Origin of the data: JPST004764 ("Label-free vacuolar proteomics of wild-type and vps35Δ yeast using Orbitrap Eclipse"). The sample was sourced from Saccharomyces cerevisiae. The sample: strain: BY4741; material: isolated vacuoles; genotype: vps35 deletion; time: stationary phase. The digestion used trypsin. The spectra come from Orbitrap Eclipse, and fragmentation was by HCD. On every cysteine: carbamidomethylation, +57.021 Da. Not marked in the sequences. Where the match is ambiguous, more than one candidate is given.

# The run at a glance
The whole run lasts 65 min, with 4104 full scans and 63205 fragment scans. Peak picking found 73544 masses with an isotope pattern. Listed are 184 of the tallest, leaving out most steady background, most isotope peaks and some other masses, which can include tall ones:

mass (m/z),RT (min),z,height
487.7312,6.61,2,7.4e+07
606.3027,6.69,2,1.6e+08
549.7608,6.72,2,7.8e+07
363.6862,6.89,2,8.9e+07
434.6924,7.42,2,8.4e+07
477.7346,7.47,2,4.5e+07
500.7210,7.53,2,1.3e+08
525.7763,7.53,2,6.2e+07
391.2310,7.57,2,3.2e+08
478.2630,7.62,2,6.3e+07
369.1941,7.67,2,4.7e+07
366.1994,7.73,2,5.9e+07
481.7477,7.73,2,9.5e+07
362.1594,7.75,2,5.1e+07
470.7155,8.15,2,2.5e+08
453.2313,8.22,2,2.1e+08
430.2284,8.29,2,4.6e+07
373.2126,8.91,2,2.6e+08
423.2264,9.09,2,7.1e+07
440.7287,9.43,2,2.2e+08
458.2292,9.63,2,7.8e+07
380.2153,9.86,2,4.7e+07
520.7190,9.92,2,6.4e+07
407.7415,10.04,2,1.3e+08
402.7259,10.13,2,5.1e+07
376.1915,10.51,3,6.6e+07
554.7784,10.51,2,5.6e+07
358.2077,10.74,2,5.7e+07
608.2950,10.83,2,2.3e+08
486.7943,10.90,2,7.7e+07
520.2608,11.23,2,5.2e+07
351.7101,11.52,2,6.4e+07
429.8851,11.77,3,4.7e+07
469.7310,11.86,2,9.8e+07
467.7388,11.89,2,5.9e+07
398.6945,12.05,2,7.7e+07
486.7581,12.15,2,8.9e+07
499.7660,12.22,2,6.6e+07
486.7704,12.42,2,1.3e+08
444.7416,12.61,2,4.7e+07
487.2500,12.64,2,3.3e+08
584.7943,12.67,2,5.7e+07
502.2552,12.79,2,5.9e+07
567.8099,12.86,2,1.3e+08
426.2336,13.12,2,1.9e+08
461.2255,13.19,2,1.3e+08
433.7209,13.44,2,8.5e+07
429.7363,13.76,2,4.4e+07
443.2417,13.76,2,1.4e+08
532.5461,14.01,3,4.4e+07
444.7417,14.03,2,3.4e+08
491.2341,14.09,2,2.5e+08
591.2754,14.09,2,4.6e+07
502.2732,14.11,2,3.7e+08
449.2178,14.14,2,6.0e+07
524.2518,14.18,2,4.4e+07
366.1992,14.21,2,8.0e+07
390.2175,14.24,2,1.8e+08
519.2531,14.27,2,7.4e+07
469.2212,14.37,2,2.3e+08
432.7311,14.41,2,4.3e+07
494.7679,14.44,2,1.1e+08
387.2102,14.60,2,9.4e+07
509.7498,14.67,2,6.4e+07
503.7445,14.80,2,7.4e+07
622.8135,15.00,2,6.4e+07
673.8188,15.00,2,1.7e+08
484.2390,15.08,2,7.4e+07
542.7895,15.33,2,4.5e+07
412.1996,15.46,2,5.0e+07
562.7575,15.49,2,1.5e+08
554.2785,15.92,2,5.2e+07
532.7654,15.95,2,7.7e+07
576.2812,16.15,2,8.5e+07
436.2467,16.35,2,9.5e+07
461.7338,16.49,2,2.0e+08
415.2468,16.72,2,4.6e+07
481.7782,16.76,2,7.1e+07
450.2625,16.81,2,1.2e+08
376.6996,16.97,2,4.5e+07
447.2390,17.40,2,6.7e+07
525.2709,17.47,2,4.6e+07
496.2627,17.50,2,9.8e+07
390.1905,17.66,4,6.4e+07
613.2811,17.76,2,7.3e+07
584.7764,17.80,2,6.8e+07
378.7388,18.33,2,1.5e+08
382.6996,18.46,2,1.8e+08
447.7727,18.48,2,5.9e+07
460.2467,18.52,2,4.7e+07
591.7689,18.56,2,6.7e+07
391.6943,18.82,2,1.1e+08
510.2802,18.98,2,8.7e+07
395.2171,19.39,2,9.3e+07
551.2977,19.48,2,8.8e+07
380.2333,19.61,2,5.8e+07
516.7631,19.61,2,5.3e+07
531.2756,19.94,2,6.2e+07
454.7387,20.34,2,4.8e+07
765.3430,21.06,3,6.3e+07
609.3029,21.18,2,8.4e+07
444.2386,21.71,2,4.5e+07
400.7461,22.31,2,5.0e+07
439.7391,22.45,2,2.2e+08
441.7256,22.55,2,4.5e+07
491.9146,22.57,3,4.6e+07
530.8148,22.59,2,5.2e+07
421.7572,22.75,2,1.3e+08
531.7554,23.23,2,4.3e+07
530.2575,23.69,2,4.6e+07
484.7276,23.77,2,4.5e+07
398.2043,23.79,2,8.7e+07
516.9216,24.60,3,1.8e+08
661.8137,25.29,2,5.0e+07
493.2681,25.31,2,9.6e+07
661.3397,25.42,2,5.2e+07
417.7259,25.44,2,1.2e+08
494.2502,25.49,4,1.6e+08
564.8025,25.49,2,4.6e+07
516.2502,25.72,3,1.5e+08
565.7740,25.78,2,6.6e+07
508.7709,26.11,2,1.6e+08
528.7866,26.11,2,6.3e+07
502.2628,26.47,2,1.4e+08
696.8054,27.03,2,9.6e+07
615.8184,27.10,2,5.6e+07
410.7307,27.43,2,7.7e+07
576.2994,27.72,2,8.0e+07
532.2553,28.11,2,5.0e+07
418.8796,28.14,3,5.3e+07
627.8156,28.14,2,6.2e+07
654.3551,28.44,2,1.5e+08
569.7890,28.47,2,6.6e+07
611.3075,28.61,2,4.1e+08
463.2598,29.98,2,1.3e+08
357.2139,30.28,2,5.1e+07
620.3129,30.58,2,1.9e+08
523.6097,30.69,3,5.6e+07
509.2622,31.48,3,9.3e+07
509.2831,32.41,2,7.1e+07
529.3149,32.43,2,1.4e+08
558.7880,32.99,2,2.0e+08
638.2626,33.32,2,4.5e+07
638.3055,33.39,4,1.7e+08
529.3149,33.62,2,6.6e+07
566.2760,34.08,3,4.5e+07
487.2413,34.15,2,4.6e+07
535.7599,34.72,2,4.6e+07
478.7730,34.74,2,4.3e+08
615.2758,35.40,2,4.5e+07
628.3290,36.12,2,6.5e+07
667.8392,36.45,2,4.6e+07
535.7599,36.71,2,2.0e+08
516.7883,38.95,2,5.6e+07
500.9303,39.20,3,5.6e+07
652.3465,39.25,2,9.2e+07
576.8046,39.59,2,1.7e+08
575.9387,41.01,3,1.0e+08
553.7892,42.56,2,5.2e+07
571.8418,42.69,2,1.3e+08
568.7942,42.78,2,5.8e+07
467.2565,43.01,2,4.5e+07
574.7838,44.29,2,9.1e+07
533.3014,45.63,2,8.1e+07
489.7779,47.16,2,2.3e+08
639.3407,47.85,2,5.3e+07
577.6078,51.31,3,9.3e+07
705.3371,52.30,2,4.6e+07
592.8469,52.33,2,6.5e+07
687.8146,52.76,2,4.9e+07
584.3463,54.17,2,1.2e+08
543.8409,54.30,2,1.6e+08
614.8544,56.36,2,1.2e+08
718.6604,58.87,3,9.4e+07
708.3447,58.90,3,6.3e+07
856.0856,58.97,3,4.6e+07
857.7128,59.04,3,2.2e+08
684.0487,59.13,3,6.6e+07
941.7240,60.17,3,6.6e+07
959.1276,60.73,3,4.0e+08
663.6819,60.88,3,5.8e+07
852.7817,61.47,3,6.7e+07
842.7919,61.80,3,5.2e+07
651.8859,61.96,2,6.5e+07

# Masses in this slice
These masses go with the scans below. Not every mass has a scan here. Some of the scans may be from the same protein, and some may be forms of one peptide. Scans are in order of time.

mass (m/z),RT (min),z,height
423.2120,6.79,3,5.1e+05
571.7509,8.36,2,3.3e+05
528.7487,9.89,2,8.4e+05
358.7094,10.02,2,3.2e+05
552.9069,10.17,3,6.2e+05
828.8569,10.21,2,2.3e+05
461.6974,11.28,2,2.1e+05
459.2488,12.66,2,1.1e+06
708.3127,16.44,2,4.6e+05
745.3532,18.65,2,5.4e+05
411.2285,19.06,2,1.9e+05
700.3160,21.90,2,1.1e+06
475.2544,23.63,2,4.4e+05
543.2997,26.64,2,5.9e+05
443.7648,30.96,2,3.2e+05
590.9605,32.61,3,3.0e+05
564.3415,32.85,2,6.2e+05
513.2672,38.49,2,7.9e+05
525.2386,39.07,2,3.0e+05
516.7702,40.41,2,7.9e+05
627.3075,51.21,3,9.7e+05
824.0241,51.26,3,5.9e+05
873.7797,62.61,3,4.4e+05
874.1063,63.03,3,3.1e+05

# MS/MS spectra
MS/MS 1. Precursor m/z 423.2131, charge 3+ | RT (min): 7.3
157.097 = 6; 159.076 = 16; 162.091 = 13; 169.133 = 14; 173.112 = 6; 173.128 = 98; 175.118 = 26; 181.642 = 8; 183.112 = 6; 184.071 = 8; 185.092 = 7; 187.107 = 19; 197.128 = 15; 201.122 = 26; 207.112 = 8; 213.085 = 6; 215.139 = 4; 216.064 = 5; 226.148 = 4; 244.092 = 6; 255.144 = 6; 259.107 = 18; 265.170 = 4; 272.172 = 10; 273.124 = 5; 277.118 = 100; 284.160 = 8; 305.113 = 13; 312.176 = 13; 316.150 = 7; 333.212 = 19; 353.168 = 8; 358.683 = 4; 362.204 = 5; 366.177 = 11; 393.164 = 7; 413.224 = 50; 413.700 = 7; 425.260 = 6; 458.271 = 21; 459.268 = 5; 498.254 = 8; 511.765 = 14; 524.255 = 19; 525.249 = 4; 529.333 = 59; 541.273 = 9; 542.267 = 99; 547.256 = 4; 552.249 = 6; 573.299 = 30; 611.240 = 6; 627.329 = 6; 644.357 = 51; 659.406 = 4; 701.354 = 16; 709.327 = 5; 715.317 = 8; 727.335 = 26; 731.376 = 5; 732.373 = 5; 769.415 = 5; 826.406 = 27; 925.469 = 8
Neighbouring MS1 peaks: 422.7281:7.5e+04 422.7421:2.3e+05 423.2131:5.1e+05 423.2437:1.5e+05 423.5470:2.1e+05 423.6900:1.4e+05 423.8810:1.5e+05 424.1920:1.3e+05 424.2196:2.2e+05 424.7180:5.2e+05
Rank 1: SASPVVGEHQEK
Certainty: 0.90
From: Serine/threonine-protein kinase KIN2 (KIN2, P13186)
Assignments: {"y7": 826.406, "y6": 727.335, "b2": 159.076, "y9++": 511.765, "y4": 541.273, "y8": 925.469, "y7++": 413.700, "y6-H2O": 709.327}

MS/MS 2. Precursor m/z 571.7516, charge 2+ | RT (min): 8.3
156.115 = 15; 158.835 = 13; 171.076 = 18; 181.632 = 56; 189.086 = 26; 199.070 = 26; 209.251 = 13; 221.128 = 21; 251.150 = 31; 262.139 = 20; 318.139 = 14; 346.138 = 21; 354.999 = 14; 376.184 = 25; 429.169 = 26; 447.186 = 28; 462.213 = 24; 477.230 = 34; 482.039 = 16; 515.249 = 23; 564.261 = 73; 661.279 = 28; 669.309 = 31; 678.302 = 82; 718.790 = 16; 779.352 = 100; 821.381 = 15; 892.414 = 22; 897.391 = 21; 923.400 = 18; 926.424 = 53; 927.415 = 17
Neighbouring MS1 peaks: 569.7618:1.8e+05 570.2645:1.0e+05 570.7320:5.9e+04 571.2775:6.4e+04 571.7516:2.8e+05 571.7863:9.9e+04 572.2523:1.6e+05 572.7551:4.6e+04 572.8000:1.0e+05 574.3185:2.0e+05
Rank 1: ESFTNSTNDK
Certainty: 0.99
From: RNA polymerase-associated protein CTR9 (CTR9, P89105)
Assignments: {"y7": 779.352, "y6": 678.302, "y5": 564.261, "y8": 926.424, "y4": 477.230, "y6-NH3": 661.279, "b4-H2O": 447.186, "a2": 189.086, "b2-H2O": 199.070, "y3": 376.184, "b3-H2O": 346.138, "y2": 262.139}

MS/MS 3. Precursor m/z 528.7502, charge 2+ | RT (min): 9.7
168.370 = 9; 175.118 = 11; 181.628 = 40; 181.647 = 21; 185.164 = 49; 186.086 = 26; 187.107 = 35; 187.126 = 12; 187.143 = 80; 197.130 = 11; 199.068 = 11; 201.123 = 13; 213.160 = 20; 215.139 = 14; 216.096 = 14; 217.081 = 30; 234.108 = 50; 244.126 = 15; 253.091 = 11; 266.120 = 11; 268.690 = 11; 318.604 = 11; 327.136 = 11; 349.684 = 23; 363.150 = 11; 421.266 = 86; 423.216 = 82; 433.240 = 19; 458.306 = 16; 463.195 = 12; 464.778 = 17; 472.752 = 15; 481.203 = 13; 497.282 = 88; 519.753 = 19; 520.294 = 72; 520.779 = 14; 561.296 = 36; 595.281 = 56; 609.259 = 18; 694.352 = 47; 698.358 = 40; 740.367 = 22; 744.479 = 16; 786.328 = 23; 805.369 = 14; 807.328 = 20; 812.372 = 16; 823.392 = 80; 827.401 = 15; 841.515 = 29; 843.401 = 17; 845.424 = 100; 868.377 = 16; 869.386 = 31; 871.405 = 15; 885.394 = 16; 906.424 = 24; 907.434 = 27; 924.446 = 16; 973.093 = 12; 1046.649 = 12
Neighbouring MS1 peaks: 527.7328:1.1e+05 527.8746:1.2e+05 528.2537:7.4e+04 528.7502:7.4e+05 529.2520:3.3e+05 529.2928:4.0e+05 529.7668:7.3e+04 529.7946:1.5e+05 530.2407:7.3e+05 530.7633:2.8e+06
Rank 1: TIQHDVETN
Certainty: 0.98
From: General negative regulator of transcription subunit 5 (NOT5, Q12514)
Assignments: {"b7": 823.392, "a2": 187.143, "b5": 595.281, "y2": 234.108, "b6": 694.352, "y2-NH3": 217.081, "b8-H2O isotope": 907.434, "b8-H2O": 906.424, "b8": 924.446, "y2-H2O": 216.096, "b2": 215.139, "int HDVE": 481.203, "y3": 363.150, "b2-H2O": 197.130}

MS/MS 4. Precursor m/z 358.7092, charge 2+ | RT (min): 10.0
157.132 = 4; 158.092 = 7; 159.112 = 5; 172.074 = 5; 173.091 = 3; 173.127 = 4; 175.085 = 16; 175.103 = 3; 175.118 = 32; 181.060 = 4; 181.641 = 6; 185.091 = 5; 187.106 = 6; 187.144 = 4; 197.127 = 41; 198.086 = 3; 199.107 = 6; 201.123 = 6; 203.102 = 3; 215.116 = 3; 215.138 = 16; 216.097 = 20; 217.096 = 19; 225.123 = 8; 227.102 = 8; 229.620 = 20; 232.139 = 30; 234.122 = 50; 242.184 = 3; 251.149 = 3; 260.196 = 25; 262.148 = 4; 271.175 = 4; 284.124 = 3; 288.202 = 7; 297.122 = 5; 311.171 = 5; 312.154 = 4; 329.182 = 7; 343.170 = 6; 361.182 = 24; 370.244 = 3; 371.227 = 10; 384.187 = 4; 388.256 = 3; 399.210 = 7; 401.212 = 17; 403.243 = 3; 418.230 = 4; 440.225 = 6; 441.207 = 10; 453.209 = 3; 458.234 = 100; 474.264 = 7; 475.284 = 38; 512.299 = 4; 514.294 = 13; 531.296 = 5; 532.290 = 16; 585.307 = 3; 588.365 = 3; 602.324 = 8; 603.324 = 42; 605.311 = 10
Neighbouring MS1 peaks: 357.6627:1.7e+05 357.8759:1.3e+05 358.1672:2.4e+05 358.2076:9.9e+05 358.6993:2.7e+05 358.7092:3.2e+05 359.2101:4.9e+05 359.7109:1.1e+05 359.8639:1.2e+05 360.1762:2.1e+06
Rank 1: unassigned

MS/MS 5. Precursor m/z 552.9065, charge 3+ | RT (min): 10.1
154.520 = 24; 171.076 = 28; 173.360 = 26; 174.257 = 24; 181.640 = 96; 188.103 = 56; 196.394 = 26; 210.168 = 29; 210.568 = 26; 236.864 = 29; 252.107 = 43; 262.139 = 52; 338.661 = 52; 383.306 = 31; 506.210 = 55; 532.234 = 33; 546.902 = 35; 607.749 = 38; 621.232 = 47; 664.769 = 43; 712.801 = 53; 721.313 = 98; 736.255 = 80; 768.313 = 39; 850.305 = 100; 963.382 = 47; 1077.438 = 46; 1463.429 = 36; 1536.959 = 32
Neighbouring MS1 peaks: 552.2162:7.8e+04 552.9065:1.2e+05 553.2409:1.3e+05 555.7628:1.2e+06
Rank 1: NTINHNLNDDDEDK
Certainty: 0.99
From: Protein PAR32 (PAR32, Q12515)
Assignments: {"y7": 850.305, "y12++": 721.313, "y6": 736.255, "a2": 188.103, "y4": 506.210, "y12-NH3++": 712.801, "y2": 262.139, "b6-H2O++": 338.661, "y5": 621.232, "y8": 963.382, "y9": 1077.438, "y11++": 664.769, "int NH": 252.107, "y10++": 607.749, "precursor-H2O+++": 546.902}

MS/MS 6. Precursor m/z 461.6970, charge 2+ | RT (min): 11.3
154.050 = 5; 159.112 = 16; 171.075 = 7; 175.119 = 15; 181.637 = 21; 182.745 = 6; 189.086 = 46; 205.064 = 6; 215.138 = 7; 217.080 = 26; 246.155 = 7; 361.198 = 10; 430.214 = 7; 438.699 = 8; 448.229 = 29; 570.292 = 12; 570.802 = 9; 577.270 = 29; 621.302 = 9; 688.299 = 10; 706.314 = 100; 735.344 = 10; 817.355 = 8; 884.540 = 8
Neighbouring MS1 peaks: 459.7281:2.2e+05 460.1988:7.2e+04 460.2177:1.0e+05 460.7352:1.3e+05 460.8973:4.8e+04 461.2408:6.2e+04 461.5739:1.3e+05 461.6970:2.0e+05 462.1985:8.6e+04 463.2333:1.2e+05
Rank 1: SEEESWR
Certainty: 0.99
From: General negative regulator of transcription subunit 5 (NOT5, Q12514)
Assignments: {"y5": 706.314, "a2": 189.086, "y3": 448.229, "y4": 577.270, "b2": 217.080, "y1": 175.119, "y2": 361.198, "y5-H2O": 688.299, "y3-H2O": 430.214}

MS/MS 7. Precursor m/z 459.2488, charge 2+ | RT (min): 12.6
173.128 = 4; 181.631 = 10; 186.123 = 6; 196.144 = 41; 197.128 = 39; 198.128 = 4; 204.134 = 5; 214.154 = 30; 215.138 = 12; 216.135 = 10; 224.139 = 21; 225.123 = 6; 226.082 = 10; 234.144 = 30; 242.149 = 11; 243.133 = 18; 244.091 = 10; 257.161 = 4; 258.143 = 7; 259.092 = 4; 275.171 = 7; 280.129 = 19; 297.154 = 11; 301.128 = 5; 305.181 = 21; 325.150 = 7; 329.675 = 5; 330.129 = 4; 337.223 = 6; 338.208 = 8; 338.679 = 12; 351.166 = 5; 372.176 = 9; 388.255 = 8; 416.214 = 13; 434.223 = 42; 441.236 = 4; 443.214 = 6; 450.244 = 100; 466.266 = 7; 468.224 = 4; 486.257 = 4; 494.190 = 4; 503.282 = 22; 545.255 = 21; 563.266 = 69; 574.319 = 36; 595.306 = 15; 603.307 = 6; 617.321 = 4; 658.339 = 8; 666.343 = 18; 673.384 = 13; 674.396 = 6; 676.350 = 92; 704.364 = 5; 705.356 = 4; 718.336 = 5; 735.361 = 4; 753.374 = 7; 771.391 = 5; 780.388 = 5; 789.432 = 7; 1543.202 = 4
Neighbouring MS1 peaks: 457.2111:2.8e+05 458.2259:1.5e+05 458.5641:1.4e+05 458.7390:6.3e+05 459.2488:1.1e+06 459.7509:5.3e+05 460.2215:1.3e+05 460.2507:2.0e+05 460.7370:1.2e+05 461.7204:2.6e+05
Rank 1: QILEEASK
Certainty: 0.99
From: Serine/threonine-protein kinase KIN2 (KIN2, P13186)
Assignments: {"precursor-H2O++": 450.244, "y6": 676.350, "y5": 563.266, "y4": 434.223, "a2": 214.154, "y2": 234.144, "y5-H2O": 545.255, "y3": 305.181, "b2-H2O": 224.139, "int LE": 243.133, "b6-H2O": 666.343, "b5-H2O": 595.306, "y4-H2O": 416.214, "int LE-CO": 215.138, "y6++": 338.679, "b2": 242.149, "y2-H2O": 216.135, "int LEE": 372.176, "b3-NH3": 338.208, "y6-H2O": 658.339, "y7": 789.432, "b7-H2O": 753.374, "b4-H2O": 466.266, "b2-NH3": 225.123, "int LEEA": 443.214, "b3-H2O": 337.223, "b7": 771.391, "y6-H2O++": 329.675, "int EE": 259.092, "int EEA": 330.129}

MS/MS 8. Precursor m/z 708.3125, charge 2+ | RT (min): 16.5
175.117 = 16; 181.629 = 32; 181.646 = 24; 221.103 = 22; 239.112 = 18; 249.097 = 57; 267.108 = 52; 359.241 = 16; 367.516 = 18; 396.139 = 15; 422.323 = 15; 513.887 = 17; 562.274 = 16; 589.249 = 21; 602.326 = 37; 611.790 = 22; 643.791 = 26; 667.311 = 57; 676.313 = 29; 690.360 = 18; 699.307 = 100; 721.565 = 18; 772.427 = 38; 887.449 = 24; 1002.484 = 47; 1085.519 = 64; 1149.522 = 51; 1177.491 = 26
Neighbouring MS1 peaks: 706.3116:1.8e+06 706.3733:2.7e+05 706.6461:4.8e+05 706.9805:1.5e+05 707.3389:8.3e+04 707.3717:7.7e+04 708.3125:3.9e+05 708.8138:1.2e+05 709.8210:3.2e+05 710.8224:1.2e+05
Rank 1: EHM(+15.99)DDGINEAIR
Certainty: 0.99
From: Vacuolar protein sorting-associated protein IST1 (IST1, P53843)
Assignments: {"precursor-H2O++": 699.307, "y10-CH4SO": 1085.519, "b2-H2O": 249.097, "b2": 267.108, "y10": 1149.522, "y9": 1002.484, "y7": 772.427, "y5": 602.326, "precursor-CH4SO++": 676.313, "y11++": 643.791, "y8": 887.449, "y11-CH4SO++": 611.790, "a2": 239.112, "y3": 359.241, "y1": 175.117, "b3-H2O": 396.139}

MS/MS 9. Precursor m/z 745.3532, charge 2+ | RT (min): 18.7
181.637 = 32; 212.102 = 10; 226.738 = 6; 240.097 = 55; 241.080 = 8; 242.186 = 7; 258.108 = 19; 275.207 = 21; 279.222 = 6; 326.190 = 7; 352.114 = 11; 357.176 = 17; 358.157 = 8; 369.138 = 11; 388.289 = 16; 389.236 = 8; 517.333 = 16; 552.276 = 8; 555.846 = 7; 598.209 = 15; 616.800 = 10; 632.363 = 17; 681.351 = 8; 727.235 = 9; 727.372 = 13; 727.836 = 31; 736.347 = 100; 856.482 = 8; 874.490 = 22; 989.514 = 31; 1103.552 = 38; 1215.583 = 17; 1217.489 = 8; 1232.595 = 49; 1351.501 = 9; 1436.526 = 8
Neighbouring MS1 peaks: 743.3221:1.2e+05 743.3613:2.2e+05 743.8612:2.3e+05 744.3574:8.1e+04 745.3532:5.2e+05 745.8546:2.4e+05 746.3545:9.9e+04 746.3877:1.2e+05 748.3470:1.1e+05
Rank 1: EQENDELDELKK
Certainty: 0.99
From: Vacuolar protein sorting-associated protein IST1 (IST1, P53843)
Assignments: {"precursor-H2O++": 736.347, "b2-H2O": 240.097, "y10": 1232.595, "y9": 1103.552, "y8": 989.514, "y7": 874.490, "y2": 275.207, "b2": 258.108, "y10-NH3": 1215.583, "y5": 632.363, "y4": 517.333, "y3": 388.289, "b5-H2O": 598.209, "b3-H2O": 369.138, "y10++": 616.800, "b2-NH3": 241.080, "int DEL": 358.157, "y9++": 552.276, "y7-H2O": 856.482, "int LK": 242.186}

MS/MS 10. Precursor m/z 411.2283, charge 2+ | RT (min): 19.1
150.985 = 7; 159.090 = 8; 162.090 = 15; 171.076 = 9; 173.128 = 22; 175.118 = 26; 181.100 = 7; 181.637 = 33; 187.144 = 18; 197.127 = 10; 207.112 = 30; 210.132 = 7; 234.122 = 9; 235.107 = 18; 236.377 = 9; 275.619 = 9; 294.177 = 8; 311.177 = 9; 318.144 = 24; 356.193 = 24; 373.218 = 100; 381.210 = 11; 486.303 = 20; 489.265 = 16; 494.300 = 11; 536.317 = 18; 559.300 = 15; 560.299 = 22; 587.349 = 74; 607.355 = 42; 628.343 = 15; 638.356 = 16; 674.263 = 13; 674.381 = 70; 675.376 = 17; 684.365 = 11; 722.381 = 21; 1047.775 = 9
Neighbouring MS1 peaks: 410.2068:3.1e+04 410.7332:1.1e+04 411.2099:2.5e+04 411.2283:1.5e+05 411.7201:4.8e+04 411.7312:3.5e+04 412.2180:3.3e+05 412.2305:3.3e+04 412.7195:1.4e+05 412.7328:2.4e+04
Rank 1: FSTIPTR
Certainty: 0.99
From: Mediator of RNA polymerase II transcription subunit 19 (ROX3, P25046)
Assignments: {"y3": 373.218, "y5": 587.349, "y6": 674.381, "a2": 207.112, "y1": 175.118, "b3-H2O": 318.144, "y3-NH3": 356.193, "y4": 486.303, "b2": 235.107, "y5++": 294.177}

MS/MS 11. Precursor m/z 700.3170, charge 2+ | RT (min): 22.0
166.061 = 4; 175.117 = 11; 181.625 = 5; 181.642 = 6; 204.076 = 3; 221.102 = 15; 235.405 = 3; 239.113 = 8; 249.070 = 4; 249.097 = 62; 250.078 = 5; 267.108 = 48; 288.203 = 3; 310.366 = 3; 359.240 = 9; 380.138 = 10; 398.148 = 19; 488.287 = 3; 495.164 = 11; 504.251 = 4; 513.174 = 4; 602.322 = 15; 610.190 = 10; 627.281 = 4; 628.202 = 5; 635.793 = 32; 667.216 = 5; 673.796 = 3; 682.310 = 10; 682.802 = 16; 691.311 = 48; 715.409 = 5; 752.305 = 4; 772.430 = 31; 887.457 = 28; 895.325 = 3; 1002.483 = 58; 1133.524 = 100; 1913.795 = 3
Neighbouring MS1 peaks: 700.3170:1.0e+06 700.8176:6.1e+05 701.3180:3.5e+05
Compared with scan 8, the neutral mass is about 15.99 Da lighter. Recurring here: that scan's b2, y1, y3, y5, y7, y8 and y9. Shifted by that mass, divided by the ion's charge: scan 8's y10 to 1133.524, y11++ to 635.793.
Rank 1: EHMDDGINEAIR
Certainty: 0.99
From: Vacuolar protein sorting-associated protein IST1 (IST1, P53843)
Assignments: {"y10": 1133.524, "b2-H2O": 249.097, "y9": 1002.483, "b2": 267.108, "precursor-H2O++": 691.311, "y11++": 635.793, "y7": 772.430, "y8": 887.457, "b3": 398.148, "y5": 602.322, "y1": 175.117, "b4-H2O": 495.164, "b5-H2O": 610.190, "b3-H2O": 380.138, "y3": 359.240, "a2": 239.113, "b6-H2O": 667.216, "y6": 715.409, "b5": 628.202, "b4": 513.174, "y11-NH3++": 627.281, "y4": 488.287, "b8-NH3": 895.325, "y2": 288.203}

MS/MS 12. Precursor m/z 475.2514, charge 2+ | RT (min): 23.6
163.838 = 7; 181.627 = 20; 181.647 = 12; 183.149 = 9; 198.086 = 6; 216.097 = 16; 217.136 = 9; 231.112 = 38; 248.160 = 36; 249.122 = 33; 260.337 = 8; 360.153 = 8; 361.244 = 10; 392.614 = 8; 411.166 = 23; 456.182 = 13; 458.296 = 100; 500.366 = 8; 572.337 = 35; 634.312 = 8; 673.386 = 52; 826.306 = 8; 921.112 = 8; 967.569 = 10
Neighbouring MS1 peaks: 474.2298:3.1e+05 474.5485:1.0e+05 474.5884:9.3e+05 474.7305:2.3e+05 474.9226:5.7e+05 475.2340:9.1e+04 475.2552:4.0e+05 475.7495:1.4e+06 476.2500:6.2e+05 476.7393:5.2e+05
Rank 1: EFTNPITK
Certainty: 0.99
From: Glutamate synthase [NADH] (GLT1, Q12680)
Assignments: {"y4": 458.296, "y6": 673.386, "y2": 248.160, "y5": 572.337, "a2": 249.122, "int TN": 216.097, "y3": 361.244, "b3-H2O": 360.153, "int TN-H2O": 198.086}

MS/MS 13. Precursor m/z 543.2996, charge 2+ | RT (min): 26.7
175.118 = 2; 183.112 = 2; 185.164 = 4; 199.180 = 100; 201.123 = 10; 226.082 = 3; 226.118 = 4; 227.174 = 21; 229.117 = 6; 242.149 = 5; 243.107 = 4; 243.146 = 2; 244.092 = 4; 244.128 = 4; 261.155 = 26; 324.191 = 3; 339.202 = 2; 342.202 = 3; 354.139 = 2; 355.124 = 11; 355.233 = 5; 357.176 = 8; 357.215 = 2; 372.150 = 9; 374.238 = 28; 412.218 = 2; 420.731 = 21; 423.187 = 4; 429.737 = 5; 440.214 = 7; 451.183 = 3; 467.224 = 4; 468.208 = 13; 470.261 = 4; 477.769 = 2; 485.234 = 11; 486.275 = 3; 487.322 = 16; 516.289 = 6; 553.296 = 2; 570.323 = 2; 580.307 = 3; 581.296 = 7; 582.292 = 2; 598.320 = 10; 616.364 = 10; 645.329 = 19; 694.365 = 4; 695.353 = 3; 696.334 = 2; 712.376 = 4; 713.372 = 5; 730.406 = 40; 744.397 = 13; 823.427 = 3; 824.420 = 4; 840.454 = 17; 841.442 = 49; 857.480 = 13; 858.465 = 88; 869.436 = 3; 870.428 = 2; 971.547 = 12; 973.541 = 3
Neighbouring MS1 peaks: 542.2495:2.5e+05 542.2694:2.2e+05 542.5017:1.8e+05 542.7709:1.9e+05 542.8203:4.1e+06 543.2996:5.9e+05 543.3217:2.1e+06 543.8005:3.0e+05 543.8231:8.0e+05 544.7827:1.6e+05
Rank 1: EVLVENLNR
Certainty: 0.99
From: Long-chain-fatty-acid--CoA ligase 2 (FAA2, P39518)
Assignments: {"y7-NH3++": 420.731, "y5": 645.329, "y7-NH3": 840.454, "y6": 744.397, "y7": 857.480, "a2": 201.123, "y4": 516.289, "b2": 229.117, "y8-NH3++": 470.261, "b3-H2O": 324.191, "b3": 342.202, "y1": 175.118}

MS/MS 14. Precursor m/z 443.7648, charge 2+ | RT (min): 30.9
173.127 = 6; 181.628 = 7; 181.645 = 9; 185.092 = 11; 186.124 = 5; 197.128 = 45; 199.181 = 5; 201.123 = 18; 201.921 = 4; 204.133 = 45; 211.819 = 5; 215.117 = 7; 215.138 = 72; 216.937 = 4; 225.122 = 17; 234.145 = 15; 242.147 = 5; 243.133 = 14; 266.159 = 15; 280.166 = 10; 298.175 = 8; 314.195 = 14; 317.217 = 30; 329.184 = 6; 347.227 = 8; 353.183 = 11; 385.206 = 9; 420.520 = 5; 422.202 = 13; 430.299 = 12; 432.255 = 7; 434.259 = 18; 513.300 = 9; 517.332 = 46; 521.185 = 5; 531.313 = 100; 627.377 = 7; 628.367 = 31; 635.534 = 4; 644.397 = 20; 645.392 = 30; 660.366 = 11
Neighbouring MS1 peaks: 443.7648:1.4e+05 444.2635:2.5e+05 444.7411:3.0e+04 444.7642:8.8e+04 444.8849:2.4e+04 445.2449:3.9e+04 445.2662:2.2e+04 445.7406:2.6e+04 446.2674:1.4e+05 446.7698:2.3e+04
Rank 1: ELIPSISK
Certainty: 0.99
From: Mitochondrial-processing peptidase subunit alpha (MAS2, P11914)
Assignments: {"y5": 531.313, "a2": 215.138, "y6": 644.397, "int SI": 201.123, "y4": 434.259, "b2-H2O": 225.122, "y2": 234.145, "y5++": 266.159, "b2": 243.133, "int PS": 185.092, "int IPS-H2O": 280.166, "y5-H2O": 513.300, "int PSIS": 385.206, "int IPS": 298.175, "y3": 347.227, "int SI-CO": 173.127}

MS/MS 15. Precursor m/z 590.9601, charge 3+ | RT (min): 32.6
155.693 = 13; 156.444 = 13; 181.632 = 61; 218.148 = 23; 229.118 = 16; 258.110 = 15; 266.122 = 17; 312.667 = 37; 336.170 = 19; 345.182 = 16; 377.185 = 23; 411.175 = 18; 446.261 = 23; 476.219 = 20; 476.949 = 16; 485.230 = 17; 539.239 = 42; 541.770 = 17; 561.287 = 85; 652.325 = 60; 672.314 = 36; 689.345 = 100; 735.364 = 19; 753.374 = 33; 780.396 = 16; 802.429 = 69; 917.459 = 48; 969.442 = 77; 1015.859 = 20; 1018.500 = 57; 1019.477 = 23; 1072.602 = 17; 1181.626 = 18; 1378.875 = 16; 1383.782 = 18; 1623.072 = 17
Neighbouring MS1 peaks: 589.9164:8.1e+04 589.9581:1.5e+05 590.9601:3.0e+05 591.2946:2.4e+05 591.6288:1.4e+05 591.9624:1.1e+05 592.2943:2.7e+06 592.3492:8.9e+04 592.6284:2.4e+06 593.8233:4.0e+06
Rank 1: CIHQLTTDLQDEVAK
Certainty: 0.99
From: Importin subunit beta-4 (KAP123, P40069)
Assignments: {"y6": 689.345, "y5": 561.287, "b8": 969.442, "y7": 802.429, "b5": 652.325, "y9": 1018.500, "y8": 917.459, "b4": 539.239, "y6-NH3": 672.314, "b6": 753.374, "y4": 446.261, "b6++": 377.185, "y2": 218.148, "b8-H2O++": 476.219, "b6-H2O": 735.364, "y6-H2O++": 336.170, "b3": 411.175, "b9++": 541.770, "b8++": 485.230, "y6++": 345.182, "int DL": 229.118}

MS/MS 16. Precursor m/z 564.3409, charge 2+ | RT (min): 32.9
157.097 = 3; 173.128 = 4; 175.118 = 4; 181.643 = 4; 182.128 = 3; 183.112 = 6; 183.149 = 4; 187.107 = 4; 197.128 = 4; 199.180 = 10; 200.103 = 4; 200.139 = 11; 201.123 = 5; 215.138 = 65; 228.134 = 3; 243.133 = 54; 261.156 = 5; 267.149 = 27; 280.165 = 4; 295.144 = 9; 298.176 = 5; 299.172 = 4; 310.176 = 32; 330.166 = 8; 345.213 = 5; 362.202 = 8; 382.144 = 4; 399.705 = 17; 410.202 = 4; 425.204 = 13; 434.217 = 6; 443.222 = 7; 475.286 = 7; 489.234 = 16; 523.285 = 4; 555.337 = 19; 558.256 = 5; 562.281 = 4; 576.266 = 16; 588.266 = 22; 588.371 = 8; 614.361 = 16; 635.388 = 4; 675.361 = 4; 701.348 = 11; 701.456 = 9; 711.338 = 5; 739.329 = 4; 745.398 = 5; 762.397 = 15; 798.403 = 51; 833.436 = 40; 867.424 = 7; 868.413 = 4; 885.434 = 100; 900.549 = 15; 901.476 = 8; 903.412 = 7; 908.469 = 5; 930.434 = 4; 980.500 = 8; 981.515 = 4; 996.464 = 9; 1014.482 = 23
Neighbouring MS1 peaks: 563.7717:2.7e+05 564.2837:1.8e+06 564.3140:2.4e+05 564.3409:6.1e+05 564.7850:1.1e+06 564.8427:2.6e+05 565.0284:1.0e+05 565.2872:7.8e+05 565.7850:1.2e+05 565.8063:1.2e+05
Rank 1: QVAQLLLTNK
Certainty: 0.90
From: Vacuolar protein sorting-associated protein IST1 (IST1, P53843)
Assignments: {"precursor-H2O++": 555.337, "y8": 900.549, "a2": 200.139, "y6": 701.456, "y5": 588.371, "y3": 362.202, "y4": 475.286, "y2": 261.156, "b3": 299.172, "b4-NH3": 410.202, "b6-H2O": 635.388, "b5-NH3": 523.285, "b2": 228.134}
Probable co-eluting peptide: M(+15.99)AYMPTQLR [z=2] - y1 175.118, b3 382.144, y5 614.361, y6 745.398, y7 908.469

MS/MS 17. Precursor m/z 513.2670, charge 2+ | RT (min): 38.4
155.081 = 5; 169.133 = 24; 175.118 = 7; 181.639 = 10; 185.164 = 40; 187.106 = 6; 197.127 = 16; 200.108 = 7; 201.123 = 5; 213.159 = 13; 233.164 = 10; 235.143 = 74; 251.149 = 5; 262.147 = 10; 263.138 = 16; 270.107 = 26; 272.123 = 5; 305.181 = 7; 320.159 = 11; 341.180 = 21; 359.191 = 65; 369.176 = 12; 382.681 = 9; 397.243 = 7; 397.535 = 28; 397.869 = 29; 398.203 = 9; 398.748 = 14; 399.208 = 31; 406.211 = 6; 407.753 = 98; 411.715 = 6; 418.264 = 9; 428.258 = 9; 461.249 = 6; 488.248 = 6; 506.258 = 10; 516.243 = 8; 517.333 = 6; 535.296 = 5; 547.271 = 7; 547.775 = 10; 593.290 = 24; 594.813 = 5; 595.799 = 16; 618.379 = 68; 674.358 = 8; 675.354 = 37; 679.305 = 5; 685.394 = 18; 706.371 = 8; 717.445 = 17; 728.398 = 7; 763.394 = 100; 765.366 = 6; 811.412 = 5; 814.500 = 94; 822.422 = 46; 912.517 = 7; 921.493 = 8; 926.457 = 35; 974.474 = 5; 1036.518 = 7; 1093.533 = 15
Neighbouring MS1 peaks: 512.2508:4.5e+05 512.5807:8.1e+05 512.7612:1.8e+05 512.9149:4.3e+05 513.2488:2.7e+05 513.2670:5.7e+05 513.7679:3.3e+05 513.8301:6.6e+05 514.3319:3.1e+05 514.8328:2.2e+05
Rank 1: VYGISFPDK
Certainty: 0.99
From: Threonine--tRNA ligase, cytoplasmic (THS1, P04801)
Assignments: {"y7": 763.394, "a2": 235.143, "y3": 359.191, "y8": 926.457, "y5": 593.290, "y3-H2O": 341.180, "b2": 263.138, "b3": 320.159, "y4": 506.258, "y6": 706.371, "y4-H2O": 488.248}
Probable co-eluting peptide: VIPVTVLTGK [z=2] - b2 213.159, y3 305.181, y4 418.264, y5 517.333, y6 618.379, y7 717.445, y8 814.500

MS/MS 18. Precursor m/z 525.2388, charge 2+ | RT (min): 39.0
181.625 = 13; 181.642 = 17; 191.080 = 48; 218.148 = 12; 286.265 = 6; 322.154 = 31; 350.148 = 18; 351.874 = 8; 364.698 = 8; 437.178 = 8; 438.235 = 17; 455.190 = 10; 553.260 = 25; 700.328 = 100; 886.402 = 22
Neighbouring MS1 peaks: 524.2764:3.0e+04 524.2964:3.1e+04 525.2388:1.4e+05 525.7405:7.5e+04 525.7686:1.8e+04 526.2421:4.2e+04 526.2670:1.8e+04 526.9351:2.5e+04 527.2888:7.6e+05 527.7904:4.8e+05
Rank 1: YWFN(+0.98)GYAK
Certainty: 0.99
From: Aminomethyltransferase, mitochondrial (GCV1, P48015)
Assignments: {"y6": 700.328, "a2": 322.154, "y5": 553.260, "y7": 886.402, "b2": 350.148, "y4": 438.235, "y2": 218.148}

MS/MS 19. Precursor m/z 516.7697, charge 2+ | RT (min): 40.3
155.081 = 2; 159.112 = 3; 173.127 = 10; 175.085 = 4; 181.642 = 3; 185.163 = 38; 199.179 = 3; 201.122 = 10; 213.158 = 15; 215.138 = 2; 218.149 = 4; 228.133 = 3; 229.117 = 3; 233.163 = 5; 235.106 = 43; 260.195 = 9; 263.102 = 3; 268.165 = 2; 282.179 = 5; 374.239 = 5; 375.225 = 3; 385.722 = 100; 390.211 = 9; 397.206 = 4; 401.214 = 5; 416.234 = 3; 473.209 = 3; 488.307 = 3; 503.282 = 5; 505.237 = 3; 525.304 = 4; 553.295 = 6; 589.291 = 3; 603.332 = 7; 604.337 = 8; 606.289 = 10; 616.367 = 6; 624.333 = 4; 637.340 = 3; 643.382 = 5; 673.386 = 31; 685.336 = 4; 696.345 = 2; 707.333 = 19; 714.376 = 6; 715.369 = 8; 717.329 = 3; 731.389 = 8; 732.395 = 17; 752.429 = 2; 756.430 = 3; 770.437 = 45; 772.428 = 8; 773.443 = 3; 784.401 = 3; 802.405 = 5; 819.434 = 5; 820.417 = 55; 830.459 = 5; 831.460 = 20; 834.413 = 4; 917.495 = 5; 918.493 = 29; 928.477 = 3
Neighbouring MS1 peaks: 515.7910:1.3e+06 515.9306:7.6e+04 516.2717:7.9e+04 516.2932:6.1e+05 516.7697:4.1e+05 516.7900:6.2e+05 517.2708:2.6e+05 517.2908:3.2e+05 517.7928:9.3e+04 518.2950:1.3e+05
Rank 1: DFPGLEGVAK
Certainty: 0.99
From: Threonine--tRNA ligase, cytoplasmic (THS1, P04801)
Assignments: {"y8++": 385.722, "y8": 770.437, "a2": 235.106, "y7": 673.386, "y2-NH3": 201.122, "y6": 616.367, "int PGLEGV": 553.295, "y5": 503.282, "y4": 374.239, "int PGLE": 397.206, "y2": 218.149, "b2": 263.102, "int GVA": 228.133, "y8-H2O": 752.429, "int PGL": 268.165}

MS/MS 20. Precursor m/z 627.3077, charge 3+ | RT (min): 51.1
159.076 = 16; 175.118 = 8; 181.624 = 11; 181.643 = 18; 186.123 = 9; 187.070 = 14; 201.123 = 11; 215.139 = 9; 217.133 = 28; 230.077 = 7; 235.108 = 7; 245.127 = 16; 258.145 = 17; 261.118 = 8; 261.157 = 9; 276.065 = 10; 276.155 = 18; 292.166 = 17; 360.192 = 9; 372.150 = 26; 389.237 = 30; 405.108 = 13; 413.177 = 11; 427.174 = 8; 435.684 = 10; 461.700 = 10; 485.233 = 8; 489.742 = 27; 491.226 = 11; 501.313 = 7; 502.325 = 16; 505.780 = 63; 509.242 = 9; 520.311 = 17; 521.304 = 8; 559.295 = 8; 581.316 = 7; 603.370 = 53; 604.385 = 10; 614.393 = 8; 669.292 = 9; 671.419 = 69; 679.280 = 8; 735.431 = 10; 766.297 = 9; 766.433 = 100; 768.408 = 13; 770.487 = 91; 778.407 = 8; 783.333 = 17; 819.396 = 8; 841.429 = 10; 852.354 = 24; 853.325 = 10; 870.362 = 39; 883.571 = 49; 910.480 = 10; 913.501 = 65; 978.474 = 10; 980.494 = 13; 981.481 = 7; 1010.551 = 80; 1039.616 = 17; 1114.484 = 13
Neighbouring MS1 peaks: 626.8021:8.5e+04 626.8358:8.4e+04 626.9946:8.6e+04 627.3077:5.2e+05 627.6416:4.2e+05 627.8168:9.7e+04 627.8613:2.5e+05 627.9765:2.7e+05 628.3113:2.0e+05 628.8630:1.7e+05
Rank 1: YKFDDNSPFYTIIEK
Certainty: 0.99
From: Factor-induced gene 1 protein (FIG1, P38224)
Assignments: {"y6": 766.433, "y8": 1010.551, "y7": 913.501, "y8++": 505.780, "y5": 603.370, "b7": 870.362, "y3": 389.237, "int PF-CO": 217.133, "b7-H2O": 852.354, "y2": 276.155, "b2": 292.166, "b6": 783.333, "y2-H2O": 258.145, "int PF": 245.127, "y4": 502.325, "b9": 1114.484, "b7++": 435.684, "int PFYT": 509.242, "b5": 669.292, "b6-NH3": 766.297, "int TI": 215.139, "b7-NH3++": 427.174, "int DN": 230.077}

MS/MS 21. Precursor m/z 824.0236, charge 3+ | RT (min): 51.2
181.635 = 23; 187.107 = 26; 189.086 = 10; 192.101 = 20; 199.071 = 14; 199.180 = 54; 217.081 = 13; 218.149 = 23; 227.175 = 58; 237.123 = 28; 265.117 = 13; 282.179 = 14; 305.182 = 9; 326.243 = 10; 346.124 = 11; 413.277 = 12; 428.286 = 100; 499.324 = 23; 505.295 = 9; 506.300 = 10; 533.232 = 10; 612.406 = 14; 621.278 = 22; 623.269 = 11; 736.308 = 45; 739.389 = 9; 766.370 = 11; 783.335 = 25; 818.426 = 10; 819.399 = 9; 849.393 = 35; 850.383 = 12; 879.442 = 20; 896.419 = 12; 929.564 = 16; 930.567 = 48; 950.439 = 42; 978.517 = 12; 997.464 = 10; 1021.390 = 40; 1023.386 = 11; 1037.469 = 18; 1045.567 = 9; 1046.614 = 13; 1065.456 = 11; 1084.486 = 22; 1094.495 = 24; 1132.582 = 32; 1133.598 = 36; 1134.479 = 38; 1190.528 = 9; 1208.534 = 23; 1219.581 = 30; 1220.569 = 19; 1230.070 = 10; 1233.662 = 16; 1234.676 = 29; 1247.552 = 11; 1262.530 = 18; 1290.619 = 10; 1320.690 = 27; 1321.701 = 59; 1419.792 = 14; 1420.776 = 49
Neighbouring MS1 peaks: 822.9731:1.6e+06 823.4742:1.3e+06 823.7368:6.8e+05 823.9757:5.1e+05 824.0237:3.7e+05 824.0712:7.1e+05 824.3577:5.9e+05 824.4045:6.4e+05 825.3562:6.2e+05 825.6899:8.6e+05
Rank 1: DTEFFHDELQNGSTLDCQWK
Certainty: 0.99
From: Aminomethyltransferase, mitochondrial (GCV1, P48015)
Assignments: {"y5": 736.308, "y7": 950.439, "b8": 1021.390, "b9": 1134.479, "y6": 849.393, "y9": 1094.495, "y10": 1208.534, "y4": 621.278, "y8": 1037.469, "b10": 1262.530, "b2-H2O": 199.071, "b2": 217.081, "b3": 346.124, "a2": 189.086, "y10-H2O": 1190.528}
Probable co-eluting peptide: LIVSTSDPTLISISAK [z=2] - y2 218.149, b2 227.175, y3 305.182, b3 326.243, b4 413.277, y5 505.295, y9 929.564

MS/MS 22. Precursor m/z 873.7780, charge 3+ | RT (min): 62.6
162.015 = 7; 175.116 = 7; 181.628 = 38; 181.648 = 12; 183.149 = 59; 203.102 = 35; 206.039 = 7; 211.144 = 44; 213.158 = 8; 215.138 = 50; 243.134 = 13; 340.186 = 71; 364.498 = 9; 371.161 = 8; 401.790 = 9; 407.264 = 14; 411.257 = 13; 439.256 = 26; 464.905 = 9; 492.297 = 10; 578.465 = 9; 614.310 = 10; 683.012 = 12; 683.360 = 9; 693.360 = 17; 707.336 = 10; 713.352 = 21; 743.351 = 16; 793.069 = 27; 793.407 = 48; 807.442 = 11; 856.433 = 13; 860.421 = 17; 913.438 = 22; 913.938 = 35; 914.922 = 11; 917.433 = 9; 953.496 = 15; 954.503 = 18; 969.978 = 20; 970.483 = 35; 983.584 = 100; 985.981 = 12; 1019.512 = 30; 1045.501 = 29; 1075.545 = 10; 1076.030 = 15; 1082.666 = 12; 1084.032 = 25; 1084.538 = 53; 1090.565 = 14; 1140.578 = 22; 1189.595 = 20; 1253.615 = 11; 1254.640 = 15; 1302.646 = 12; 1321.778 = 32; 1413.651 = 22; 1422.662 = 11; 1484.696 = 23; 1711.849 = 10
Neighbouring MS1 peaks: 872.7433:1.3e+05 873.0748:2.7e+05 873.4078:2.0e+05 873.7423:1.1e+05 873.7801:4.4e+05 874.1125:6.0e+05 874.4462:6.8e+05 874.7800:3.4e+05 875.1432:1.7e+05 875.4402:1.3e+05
Rank 1: EIPLEVLNNLACYHFINGDFIK
Certainty: 0.99
From: RNA polymerase-associated protein CTR9 (CTR9, P89105)
Assignments: {"b3": 340.186, "y18++ isotope": 1084.538, "a2": 215.138, "y20+++ isotope": 793.407, "y15++ isotope": 913.938, "y16++ isotope": 970.483, "y17++": 1019.512, "y20+++": 793.069, "int PLEV": 439.256, "y18++": 1084.032, "y12": 1484.696, "y15++": 913.438, "y19++": 1140.578, "y11": 1413.651, "y16++": 969.978, "y8 isotope": 954.503, "y6": 693.360, "y8": 953.496, "y9": 1090.565, "y3": 407.264, "b2": 243.134, "y10": 1253.615, "y11++": 707.336}

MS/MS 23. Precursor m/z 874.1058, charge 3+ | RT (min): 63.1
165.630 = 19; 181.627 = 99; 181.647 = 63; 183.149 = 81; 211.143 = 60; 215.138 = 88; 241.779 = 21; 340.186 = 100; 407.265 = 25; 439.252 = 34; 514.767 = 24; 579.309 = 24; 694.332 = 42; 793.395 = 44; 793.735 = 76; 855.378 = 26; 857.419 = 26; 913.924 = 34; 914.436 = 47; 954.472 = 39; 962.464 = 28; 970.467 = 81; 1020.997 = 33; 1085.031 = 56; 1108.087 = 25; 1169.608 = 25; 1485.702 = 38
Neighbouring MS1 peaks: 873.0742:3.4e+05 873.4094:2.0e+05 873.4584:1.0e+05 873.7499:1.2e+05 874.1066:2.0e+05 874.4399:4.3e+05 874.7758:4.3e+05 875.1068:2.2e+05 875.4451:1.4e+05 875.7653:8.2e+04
Against scan 22, this peptide measures about 0.98 Da heavier. The peaks in common include that scan's b3 and y3. Moved by the same mass, divided by the ion's charge: scan 22's y6 to 694.332, y12 to 1485.702, y15++ to 913.924, y16++ to 970.467, y20+++ to 793.395.
Rank 1: EIPLEVLNNLACYHFIN(+0.98)GDFIK
Certainty: 0.90
From: RNA polymerase-associated protein CTR9 (CTR9, P89105)
Assignments: {"b3": 340.186, "a2": 215.138, "y16++": 970.467, "y20+++ isotope": 793.735, "y20+++": 793.395, "y6": 694.332, "y12": 1485.702, "int PLEV": 439.252, "y15++": 913.924, "y3": 407.265, "y5": 579.309}

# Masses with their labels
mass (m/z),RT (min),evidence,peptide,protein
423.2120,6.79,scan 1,SASPVVGEHQEK,KIN2
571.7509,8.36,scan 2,ESFTNSTNDK,CTR9
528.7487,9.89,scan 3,TIQHDVETN,NOT5
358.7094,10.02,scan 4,unknown,-
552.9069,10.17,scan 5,NTINHNLNDDDEDK,PAR32
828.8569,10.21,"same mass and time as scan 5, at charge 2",NTINHNLNDDDEDK,PAR32
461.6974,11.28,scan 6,SEEESWR,NOT5
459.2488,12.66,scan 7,QILEEASK,KIN2
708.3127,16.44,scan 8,EHM(+15.99)DDGINEAIR,IST1
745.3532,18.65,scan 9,EQENDELDELKK,IST1
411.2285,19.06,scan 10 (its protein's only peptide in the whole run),FSTIPTR,ROX3 (rests on one peptide)
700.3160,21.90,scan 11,EHMDDGINEAIR,IST1
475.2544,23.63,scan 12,EFTNPITK,GLT1
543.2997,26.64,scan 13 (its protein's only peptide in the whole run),EVLVENLNR,FAA2 (rests on one peptide)
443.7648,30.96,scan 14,ELIPSISK,MAS2
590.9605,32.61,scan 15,CIHQLTTDLQDEVAK,KAP123
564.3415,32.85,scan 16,QVAQLLLTNK,IST1
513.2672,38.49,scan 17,VYGISFPDK,THS1
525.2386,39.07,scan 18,YWFN(+0.98)GYAK,GCV1
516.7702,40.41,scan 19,DFPGLEGVAK,THS1
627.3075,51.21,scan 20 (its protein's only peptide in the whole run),YKFDDNSPFYTIIEK,FIG1 (rests on one peptide)
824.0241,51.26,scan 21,DTEFFHDELQNGSTLDCQWK,GCV1
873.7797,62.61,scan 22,EIPLEVLNNLACYHFINGDFIK,CTR9
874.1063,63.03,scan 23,EIPLEVLNNLACYHFIN(+0.98)GDFIK,CTR9

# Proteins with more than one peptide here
- Scans 1 and 7: 2 peptides of Serine/threonine-protein kinase KIN2 (KIN2, P13186). These scans cover residues 641-652 and 895-902 of its 1147 residues.
- Scans 2, 22 and 23: 2 peptides of RNA polymerase-associated protein CTR9 (CTR9, P89105). These scans cover residues 265-274 and 498-519 of its 1077 residues.
- Scans 3 and 6: 2 peptides of General negative regulator of transcription subunit 5 (NOT5, Q12514). These scans cover residues 339-347 and 527-533 of its 560 residues.
- Scans 8, 9, 11 and 16: 3 peptides of Vacuolar protein sorting-associated protein IST1 (IST1, P53843). These scans cover residues 40-49, 99-110 and 279-290 of its 298 residues.
- Scans 17 and 19: 2 peptides of Threonine--tRNA ligase, cytoplasmic (THS1, P04801). These scans cover residues 204-213 and 304-312 of its 734 residues.
- Scans 18 and 21: 2 peptides of Aminomethyltransferase, mitochondrial (GCV1, P48015). These scans cover residues 137-156 and 293-300 of its 400 residues.